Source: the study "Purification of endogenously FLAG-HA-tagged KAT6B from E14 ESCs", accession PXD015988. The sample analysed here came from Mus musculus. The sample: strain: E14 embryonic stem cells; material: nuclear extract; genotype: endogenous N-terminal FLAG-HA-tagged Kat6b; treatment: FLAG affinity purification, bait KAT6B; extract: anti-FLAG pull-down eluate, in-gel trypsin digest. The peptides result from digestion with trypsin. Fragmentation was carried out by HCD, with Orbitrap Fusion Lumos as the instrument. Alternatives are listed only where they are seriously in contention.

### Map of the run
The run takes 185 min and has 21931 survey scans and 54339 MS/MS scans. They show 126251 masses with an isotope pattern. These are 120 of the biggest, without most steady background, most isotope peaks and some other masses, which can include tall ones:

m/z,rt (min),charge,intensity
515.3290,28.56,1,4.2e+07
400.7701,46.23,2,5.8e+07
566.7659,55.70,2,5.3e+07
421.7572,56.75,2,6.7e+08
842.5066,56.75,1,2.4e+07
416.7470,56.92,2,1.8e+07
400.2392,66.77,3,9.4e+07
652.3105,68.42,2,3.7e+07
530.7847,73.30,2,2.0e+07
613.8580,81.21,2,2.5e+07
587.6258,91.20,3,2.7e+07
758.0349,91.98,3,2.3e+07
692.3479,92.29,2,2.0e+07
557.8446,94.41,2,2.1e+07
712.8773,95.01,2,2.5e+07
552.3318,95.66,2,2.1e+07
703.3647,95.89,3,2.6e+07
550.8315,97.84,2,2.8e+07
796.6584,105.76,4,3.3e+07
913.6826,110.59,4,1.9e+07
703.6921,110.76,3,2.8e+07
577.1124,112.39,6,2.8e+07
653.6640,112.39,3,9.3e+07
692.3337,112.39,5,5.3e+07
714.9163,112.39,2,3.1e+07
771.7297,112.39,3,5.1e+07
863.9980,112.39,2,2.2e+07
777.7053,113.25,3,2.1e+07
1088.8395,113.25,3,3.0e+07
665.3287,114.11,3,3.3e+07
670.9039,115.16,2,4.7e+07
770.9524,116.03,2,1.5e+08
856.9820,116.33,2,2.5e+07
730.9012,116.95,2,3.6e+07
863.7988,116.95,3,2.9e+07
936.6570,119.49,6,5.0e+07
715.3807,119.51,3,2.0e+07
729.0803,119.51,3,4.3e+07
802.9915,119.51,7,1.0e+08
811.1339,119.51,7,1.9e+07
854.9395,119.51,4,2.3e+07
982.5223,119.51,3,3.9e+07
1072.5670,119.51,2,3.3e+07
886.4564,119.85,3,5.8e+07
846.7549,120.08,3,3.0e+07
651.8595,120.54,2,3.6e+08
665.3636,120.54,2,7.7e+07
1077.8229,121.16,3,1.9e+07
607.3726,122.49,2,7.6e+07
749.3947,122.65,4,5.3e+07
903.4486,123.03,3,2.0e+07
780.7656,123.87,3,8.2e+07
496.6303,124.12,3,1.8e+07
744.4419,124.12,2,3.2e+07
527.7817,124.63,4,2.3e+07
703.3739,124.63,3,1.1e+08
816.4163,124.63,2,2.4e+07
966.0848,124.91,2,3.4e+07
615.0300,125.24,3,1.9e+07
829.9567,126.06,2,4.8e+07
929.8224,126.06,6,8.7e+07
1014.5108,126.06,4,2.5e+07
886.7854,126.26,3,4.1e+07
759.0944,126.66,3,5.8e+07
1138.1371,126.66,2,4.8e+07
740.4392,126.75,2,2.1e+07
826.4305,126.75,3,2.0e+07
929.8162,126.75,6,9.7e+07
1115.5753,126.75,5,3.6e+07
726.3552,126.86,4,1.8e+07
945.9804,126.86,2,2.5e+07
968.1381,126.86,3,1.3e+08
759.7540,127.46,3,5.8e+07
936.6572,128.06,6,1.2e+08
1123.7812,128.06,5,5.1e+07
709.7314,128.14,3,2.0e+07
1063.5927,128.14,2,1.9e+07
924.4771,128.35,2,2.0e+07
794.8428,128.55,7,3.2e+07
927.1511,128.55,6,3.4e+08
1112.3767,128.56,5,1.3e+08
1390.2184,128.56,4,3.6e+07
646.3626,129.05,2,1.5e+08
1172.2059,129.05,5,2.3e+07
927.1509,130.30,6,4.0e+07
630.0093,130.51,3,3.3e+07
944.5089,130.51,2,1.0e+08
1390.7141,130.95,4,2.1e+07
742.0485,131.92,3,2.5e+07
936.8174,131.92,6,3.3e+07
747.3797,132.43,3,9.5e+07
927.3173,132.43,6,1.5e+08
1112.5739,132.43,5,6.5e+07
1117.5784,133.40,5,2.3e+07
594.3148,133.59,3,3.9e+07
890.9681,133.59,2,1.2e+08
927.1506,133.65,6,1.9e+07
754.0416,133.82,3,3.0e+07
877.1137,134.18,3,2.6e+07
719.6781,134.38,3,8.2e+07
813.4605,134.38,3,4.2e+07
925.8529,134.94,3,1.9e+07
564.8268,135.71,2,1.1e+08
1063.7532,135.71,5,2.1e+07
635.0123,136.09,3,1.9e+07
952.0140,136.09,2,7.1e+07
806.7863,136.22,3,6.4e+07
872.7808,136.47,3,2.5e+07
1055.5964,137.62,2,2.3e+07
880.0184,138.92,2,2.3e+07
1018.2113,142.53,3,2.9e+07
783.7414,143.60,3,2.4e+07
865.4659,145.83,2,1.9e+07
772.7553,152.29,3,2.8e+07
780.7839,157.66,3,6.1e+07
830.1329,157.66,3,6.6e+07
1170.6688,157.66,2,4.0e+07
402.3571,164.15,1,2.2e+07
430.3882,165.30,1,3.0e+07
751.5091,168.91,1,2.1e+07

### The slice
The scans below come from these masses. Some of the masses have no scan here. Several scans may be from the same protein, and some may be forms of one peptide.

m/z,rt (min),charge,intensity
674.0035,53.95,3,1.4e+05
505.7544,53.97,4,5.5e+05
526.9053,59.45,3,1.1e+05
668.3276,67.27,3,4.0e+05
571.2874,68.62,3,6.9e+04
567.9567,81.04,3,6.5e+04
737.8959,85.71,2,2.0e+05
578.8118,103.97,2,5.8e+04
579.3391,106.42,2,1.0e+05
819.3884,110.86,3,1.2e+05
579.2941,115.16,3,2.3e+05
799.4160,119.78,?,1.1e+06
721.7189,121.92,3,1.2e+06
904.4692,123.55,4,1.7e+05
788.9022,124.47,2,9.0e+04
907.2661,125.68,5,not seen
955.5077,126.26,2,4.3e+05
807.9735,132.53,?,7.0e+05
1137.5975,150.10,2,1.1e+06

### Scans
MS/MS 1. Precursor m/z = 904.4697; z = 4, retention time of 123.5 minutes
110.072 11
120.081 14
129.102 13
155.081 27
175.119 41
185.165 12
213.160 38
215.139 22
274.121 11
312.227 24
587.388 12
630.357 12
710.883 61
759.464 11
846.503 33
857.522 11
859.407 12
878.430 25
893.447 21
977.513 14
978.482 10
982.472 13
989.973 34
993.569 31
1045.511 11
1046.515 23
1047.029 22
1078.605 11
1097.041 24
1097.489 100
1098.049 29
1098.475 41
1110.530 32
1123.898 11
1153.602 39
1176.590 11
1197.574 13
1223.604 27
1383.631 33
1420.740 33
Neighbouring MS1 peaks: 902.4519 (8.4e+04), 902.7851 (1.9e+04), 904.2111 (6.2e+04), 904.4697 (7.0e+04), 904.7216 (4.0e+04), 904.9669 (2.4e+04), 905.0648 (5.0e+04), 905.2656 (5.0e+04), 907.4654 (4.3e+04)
Peaks accounted for:
- 110.072: imm(H)
- 120.081: imm(F)
- 155.081: int. PG
- 175.119: y1
- 185.165: int. LV-CO
- 213.160: int. LV
- 215.139: int. IT
- 274.121: int. IC(cam)
- 587.388: y5
- 710.883: y13^2
- 759.464: y7
- 846.503: y8
- 859.407: b15-NH3^2
- 982.472: b8
- 989.973: b17^2
- 993.569: y9
- 1046.515: b18^2
- 1097.041: b19^2
- 1097.489: b9
- 1153.602: y10
- 1420.740: y13
Proposed peptide: VC(cam)NHPNLFDPRPVTSPFITPGIC(cam)FSTASLVLR with an M+2 precursor
ID confidence: 0.90
Other contenders: none close

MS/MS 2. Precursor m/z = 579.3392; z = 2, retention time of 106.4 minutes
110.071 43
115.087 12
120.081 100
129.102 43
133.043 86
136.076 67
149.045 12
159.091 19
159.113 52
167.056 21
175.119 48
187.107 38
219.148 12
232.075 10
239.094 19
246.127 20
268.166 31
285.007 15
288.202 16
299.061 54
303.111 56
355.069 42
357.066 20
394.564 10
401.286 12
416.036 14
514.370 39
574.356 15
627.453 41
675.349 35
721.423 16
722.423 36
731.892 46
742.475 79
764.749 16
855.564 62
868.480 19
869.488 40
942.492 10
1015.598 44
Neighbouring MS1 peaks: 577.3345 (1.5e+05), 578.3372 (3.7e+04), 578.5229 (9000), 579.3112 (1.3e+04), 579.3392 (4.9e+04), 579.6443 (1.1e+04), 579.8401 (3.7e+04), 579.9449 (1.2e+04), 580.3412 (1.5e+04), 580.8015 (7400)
Peaks accounted for:
- 115.087: a2
- 133.043: imm(C(cam))
- 175.119: y1
- 288.202: y2
- 303.111: b3
- 401.286: y3
- 514.370: y4
- 627.453: y5
- 742.475: y6
- 855.564: y7
- 1015.598: y8
Proposed peptide: AAC(cam)LDILILR
ID confidence: 0.99
Other contenders: none close

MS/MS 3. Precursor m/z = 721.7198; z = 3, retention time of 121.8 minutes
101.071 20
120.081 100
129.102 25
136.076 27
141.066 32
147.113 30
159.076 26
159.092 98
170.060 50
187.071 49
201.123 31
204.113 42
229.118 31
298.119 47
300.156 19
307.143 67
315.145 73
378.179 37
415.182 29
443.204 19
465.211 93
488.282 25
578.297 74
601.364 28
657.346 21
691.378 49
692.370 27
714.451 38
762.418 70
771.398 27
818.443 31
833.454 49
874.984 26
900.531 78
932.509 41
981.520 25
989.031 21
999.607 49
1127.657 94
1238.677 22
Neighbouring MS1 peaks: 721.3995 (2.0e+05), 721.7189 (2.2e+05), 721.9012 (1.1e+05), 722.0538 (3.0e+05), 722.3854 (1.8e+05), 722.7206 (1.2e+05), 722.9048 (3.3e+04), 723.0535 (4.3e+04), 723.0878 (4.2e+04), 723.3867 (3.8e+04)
Peaks accounted for:
- 120.081: imm(F)
- 129.102: y1-H2O
- 147.113: y1
- 159.076: a2
- 187.071: b2
- 201.123: int. LS
- 229.118: int. DL
- 300.156: b3
- 307.143: y2
- 378.179: y3
- 415.182: b4
- 465.211: y4
- 578.297: y5
- 657.346: b12-NH3^2
- 691.378: y6
- 692.370: b13-H2O^2
- 762.418: y7
- 771.398: b7
- 818.443: y15^2
- 833.454: y8
- 874.984: y16^2
- 932.509: y17^2
Proposed peptide: ADLDLSRPLFTTAALLSAC(cam)K
ID confidence: 0.99
Other contenders: none close

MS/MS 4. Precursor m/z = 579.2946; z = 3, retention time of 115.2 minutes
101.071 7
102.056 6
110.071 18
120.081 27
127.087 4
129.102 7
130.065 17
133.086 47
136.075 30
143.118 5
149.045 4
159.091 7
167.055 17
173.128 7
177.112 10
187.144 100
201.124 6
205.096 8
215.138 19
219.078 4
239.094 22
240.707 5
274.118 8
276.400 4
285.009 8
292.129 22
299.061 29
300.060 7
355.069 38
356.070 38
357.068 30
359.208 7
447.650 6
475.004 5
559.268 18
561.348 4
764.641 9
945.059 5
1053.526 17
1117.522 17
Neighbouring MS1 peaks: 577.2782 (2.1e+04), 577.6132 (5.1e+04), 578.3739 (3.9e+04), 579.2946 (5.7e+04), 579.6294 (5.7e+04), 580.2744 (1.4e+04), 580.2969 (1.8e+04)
Peaks accounted for:
- 110.071: imm(H)
- 120.081: imm(F)
- 129.102: y1-H2O
- 187.144: a2
- 215.138: b2
- 274.118: int. FGS-H2O
- 292.129: int. FGS
- 559.268: y9^2
- 1117.522: y9
Proposed peptide: TIFGSIPDIFDVHM(ox)K
ID confidence: 0.60
Other contenders: none close

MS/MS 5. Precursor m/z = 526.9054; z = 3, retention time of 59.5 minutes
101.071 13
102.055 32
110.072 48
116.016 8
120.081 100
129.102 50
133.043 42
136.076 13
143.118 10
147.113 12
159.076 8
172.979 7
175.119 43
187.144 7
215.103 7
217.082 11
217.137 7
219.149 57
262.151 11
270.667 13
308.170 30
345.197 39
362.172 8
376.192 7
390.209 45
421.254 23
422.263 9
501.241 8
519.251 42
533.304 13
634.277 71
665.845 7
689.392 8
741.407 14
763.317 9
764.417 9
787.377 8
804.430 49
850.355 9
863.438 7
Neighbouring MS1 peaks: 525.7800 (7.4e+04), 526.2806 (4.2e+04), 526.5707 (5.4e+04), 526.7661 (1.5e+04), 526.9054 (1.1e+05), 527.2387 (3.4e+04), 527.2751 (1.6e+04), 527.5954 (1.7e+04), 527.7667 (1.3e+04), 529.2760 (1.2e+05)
Peaks accounted for:
- 101.071: imm(Q)
- 102.055: imm(E)
- 110.072: imm(H)
- 120.081: imm(F)
- 133.043: imm(C(cam))
- 143.118: a2
- 175.119: y1
- 217.082: int. SE
- 262.151: y2
- 308.170: b3
- 390.209: y3
- 421.254: b4
- 501.241: y4-H2O
- 519.251: y4
- 634.277: y5
- 763.317: y6
- 850.355: y7
Proposed peptide: GLHIFC(cam)SEDEQSR with an M+1 precursor
ID confidence: 0.99
Other contenders: none close

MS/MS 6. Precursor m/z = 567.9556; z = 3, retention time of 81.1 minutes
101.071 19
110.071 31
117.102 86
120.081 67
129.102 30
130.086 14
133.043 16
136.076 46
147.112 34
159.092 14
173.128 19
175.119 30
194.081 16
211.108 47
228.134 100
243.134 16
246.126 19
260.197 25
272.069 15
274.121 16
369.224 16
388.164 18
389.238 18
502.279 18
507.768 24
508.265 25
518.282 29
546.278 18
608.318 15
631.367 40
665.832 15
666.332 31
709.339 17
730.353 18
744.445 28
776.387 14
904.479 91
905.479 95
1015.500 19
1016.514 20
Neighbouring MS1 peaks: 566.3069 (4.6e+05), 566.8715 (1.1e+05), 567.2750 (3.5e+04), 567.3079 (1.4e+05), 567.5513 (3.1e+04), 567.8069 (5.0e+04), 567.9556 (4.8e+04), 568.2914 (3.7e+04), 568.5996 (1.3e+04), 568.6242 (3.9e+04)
Peaks accounted for:
- 110.071: imm(H)
- 136.076: imm(Y)
- 175.119: y1
- 666.332: y13^2
- 776.387: y8
Proposed peptide: EGLAALAYHAGLSDSAR
ID confidence: 0.60
Other contenders: QEEELQAKDEELLK, probability 0.15

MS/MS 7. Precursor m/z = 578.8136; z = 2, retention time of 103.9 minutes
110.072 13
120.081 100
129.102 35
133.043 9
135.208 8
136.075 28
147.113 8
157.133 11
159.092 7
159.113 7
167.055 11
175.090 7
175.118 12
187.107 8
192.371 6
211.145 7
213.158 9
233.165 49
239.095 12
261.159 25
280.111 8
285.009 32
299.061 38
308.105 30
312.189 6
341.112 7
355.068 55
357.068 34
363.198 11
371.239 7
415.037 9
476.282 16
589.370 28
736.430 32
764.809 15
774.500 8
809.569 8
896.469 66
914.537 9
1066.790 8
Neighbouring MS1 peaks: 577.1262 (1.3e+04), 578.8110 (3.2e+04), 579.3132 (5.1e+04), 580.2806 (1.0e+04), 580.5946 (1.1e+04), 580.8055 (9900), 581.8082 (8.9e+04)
Peaks accounted for:
- 120.081: imm(F)
- 133.043: imm(C(cam))
- 175.118: y1
- 233.165: a2
- 261.159: b2
- 280.111: int. FC(cam)-CO
- 308.105: int. FC(cam)
- 363.198: y3
- 476.282: y4
- 589.370: y5
- 736.430: y6
- 896.469: y7
Proposed peptide: IFC(cam)FILSTR
ID confidence: 0.99
Other contenders: none close

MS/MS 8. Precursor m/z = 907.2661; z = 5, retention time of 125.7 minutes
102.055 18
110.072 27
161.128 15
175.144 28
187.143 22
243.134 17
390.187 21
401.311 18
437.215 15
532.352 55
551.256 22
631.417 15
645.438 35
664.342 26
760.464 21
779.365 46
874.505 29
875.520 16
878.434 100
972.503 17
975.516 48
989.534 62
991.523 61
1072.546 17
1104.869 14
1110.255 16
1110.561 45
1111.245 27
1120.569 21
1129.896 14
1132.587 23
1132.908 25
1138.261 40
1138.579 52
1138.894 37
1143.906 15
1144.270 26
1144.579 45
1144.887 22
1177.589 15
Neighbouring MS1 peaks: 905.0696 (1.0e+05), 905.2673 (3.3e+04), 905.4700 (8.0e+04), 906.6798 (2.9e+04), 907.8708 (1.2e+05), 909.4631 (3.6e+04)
Peaks accounted for:
- 102.055: imm(E)
- 110.072: imm(H)
- 187.143: y3^2
- 390.187: b7^2
- 437.215: b4
- 551.256: b5
- 664.342: b6
- 779.365: b7
- 878.434: b8
- 991.523: b9
- 1120.569: b10
- 1138.261: y30^3
- 1144.579: b21-H2O^2
- 1177.589: b11
Proposed peptide: LGEHNIDVLEGNEQFINAAKIITH(cam)PNFNGNTLDNDIMLIK
ID confidence: 0.15
Other contenders: LGEHNIDVLEGNEQFINAAK(cam)IITHPNFNGNTLDNDIMLIK, probability 0.10

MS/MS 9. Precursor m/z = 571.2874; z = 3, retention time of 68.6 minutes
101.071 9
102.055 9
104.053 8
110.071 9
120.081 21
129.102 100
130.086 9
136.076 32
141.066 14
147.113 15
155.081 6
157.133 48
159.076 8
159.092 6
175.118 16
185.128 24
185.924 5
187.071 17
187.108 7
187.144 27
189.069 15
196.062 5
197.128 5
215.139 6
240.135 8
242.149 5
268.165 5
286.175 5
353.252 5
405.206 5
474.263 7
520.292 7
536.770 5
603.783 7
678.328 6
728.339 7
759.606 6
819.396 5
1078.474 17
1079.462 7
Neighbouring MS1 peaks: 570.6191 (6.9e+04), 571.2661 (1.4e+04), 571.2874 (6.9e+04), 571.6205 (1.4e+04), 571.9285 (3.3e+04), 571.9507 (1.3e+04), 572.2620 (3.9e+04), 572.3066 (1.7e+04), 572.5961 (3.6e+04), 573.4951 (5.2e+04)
Peaks accounted for: nothing assigned
Proposed peptide: no confident match

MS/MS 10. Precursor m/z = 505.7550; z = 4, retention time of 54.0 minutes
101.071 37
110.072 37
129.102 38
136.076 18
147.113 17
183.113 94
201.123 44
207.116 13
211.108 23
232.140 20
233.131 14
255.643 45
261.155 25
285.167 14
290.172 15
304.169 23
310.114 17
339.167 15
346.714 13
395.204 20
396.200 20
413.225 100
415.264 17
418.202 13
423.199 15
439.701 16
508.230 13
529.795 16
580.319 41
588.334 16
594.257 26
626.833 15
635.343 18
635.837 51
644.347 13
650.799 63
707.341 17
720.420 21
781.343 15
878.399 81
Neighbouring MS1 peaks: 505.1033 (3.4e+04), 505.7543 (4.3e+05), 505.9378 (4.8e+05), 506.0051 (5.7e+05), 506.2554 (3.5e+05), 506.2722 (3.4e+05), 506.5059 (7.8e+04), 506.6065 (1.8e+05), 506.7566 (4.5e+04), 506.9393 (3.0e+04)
Peaks accounted for:
- 101.071: a1
- 110.072: imm(H)
- 136.076: imm(Y)
- 207.116: b3^2
- 232.140: y2
- 255.643: b4^2
- 285.167: b2
- 304.169: b5^2
- 310.114: int. GDH
- 396.200: b3-NH3
- 413.225: b3
- 418.202: y4
- 423.199: int. LGDH
- 439.701: y8^2
- 508.230: y9^2
- 594.257: y11^2
- 650.799: y12^2
- 707.341: y13^2
- 720.420: b6
- 781.343: y7
- 878.399: y8
Proposed peptide: QRQPPLLGDHPAEYGEGR
ID confidence: 0.99
Other contenders: none close

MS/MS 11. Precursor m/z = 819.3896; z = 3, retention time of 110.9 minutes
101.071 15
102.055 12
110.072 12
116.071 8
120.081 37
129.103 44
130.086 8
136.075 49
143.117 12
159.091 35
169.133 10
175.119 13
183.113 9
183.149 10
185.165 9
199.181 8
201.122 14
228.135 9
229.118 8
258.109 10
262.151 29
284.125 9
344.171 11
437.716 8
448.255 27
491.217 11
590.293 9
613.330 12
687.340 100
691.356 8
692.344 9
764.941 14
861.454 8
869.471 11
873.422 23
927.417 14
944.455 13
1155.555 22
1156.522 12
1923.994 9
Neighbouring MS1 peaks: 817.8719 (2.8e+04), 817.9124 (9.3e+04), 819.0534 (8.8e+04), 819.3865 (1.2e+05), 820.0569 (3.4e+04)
Peaks accounted for:
- 101.071: imm(Q)
- 102.055: imm(E)
- 110.072: imm(H)
- 120.081: imm(F)
- 143.117: a2
- 159.091: imm(W)
- 175.119: y1
- 201.122: int. VE-CO
- 228.135: int. VQ
- 229.118: int. VE
- 258.109: int. QE
- 262.151: y2
- 344.171: y7^2
- 491.217: y5
- 590.293: y6
- 687.340: y7
- 873.422: y8
- 927.417: b8
- 944.455: y9
Proposed peptide: GLEDHEFVVEVQEAWPVGGDSR with an M+1 precursor
ID confidence: 0.90
Other contenders: none close

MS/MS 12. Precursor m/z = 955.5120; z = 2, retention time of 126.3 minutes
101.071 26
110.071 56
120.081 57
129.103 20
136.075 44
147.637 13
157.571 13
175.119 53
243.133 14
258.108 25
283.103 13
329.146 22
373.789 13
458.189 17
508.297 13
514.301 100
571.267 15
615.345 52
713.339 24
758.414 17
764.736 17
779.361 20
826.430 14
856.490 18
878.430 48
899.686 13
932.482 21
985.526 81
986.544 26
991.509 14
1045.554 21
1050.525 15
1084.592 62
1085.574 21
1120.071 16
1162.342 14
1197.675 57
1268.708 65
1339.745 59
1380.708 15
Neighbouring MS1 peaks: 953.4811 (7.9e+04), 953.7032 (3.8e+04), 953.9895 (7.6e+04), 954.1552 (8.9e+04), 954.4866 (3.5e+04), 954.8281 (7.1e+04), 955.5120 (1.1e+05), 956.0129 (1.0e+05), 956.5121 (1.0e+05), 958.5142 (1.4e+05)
Peaks accounted for:
- 101.071: imm(Q)
- 175.119: y1
- 243.133: int. EI
- 258.108: int. EQ
- 329.146: b3
- 458.189: b4
- 514.301: y4
- 571.267: b5
- 615.345: y5
- 713.339: b7
- 826.430: b8
- 856.490: y7
- 985.526: y8
- 1084.592: y9
- 1197.675: y10
- 1268.708: y11
- 1339.745: y12
Proposed peptide: AEQEIAALVEQLTPIER
ID confidence: 0.99
Other contenders: none close

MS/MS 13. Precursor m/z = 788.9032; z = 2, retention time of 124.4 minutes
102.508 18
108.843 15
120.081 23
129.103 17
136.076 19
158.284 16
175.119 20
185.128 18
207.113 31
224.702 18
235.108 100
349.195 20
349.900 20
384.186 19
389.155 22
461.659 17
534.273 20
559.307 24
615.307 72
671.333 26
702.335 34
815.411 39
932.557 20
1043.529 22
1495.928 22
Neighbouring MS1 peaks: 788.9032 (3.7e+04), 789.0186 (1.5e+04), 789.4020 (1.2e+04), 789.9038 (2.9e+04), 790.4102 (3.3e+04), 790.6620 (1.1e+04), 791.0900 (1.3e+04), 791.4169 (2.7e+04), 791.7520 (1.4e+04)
Peaks accounted for:
- 120.081: imm(F)
- 129.103: y1-H2O
- 207.113: a2
- 235.108: b2
- 534.273: b4
- 615.307: y6
- 702.335: y7
- 815.411: y8
- 1043.529: y10
Proposed peptide: SFIWDLISPAENGK
ID confidence: 0.90
Other contenders: none close

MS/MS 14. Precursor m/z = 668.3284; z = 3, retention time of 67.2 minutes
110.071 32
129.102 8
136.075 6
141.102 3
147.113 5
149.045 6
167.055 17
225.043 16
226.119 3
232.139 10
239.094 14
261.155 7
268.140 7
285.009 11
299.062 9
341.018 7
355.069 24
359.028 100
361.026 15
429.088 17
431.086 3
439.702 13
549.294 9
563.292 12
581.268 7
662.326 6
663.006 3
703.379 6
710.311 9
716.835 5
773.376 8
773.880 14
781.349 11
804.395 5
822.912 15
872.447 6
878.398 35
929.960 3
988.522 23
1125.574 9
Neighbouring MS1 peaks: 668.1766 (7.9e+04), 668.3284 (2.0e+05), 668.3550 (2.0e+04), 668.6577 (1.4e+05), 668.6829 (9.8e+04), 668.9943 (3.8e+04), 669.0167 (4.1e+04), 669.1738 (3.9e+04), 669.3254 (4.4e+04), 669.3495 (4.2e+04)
Relative to scan 10, this peptide measures about 17.03 Da lighter. The peaks in common include scan 10's y2, y7, y8 and y8^2. Shifted by that mass: scan 10's b2 to 268.140, b6 to 703.379.
Peaks accounted for:
- 110.071: imm(H)
- 136.075: imm(Y)
- 232.139: y2
- 268.140: b2
- 439.702: y8^2
- 563.292: b10^2
- 581.268: y5
- 662.326: precursor-H2O^3
- 703.379: b6
- 710.311: y6
- 781.349: y7
- 804.395: y15^2
- 878.398: y8
- 988.522: b9
- 1125.574: b10
Proposed peptide: (pyro)-QRQPPLLGDHPAEYGEGR
ID confidence: 0.99
Other contenders: none close

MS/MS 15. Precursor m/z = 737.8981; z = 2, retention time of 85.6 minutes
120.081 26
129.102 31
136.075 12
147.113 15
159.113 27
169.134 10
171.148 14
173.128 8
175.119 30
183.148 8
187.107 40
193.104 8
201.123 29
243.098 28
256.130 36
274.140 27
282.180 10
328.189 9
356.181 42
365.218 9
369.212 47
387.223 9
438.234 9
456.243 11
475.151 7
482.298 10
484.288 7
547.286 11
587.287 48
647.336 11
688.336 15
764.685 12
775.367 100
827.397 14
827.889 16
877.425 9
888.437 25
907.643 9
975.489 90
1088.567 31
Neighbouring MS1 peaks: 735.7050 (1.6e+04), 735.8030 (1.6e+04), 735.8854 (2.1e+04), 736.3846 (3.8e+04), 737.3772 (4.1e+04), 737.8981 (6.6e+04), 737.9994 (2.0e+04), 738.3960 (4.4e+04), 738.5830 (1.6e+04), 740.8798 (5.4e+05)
Peaks accounted for:
- 159.113: a2
- 173.128: int. SL-CO
- 175.119: y1
- 187.107: b2
- 201.123: int. SL
- 256.130: b3-H2O
- 274.140: b3
- 369.212: b4-H2O
- 387.223: b4
- 482.298: b5-H2O
- 587.287: y5
- 688.336: y6
- 775.367: y7
- 975.489: y9
- 1088.567: y10
Proposed peptide: SVSLLSLSTPNSNR
ID confidence: 0.99
Other contenders: none close

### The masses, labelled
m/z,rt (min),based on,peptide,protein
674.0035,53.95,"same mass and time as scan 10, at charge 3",QRQPPLLGDHPAEYGEGR,a variant or close relative of Hnrnpl
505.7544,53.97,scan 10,QRQPPLLGDHPAEYGEGR,a variant or close relative of Hnrnpl
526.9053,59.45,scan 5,GLHIFC(cam)SEDEQSR with an M+1 precursor,Grb7
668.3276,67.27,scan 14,(pyro)-QRQPPLLGDHPAEYGEGR,a variant or close relative of Hnrnpl
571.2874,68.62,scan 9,unassigned,-
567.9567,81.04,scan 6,EGLAALAYHAGLSDSAR (uncertain),"Blm, if the peptide is right"
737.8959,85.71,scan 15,SVSLLSLSTPNSNR,Ect2
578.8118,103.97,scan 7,IFC(cam)FILSTR,Srcap
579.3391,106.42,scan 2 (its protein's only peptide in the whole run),AAC(cam)LDILILR,Rarb (or a close relative) (rests on one peptide)
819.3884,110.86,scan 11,GLEDHEFVVEVQEAWPVGGDSR with an M+1 precursor,Grb7
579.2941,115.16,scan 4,TIFGSIPDIFDVHM(ox)K (uncertain),"Ect2, if the peptide is right"
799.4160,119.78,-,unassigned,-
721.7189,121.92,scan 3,ADLDLSRPLFTTAALLSAC(cam)K,Orc6
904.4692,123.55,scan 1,VC(cam)NHPNLFDPRPVTSPFITPGIC(cam)FSTASLVLR with an M+2 precursor,Srcap
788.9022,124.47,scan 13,SFIWDLISPAENGK,Chd8
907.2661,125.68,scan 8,LGEHNIDVLEGNEQFINAAKIITH(cam)PNFNGNTLDNDIMLIK (only a guess),"Trypsin (P00761) of Sus scrofa, a contaminant, if the peptide is right"
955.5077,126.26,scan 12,AEQEIAALVEQLTPIER,Srcap
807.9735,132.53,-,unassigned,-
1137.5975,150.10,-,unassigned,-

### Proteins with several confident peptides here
- Scans 1, 7 and 12: 3 peptides of Snf2-related CREBBP activator protein (Srcap, A0A087WQ44). These scans cover residues 912-943, 2111-2119 and 2300-2316 of its 3271 residues.
- Scans 5 and 11: 2 peptides of Growth factor receptor-bound protein 7 (Grb7, Q03160). These scans cover residues 156-177 and 317-329 of its 535 residues.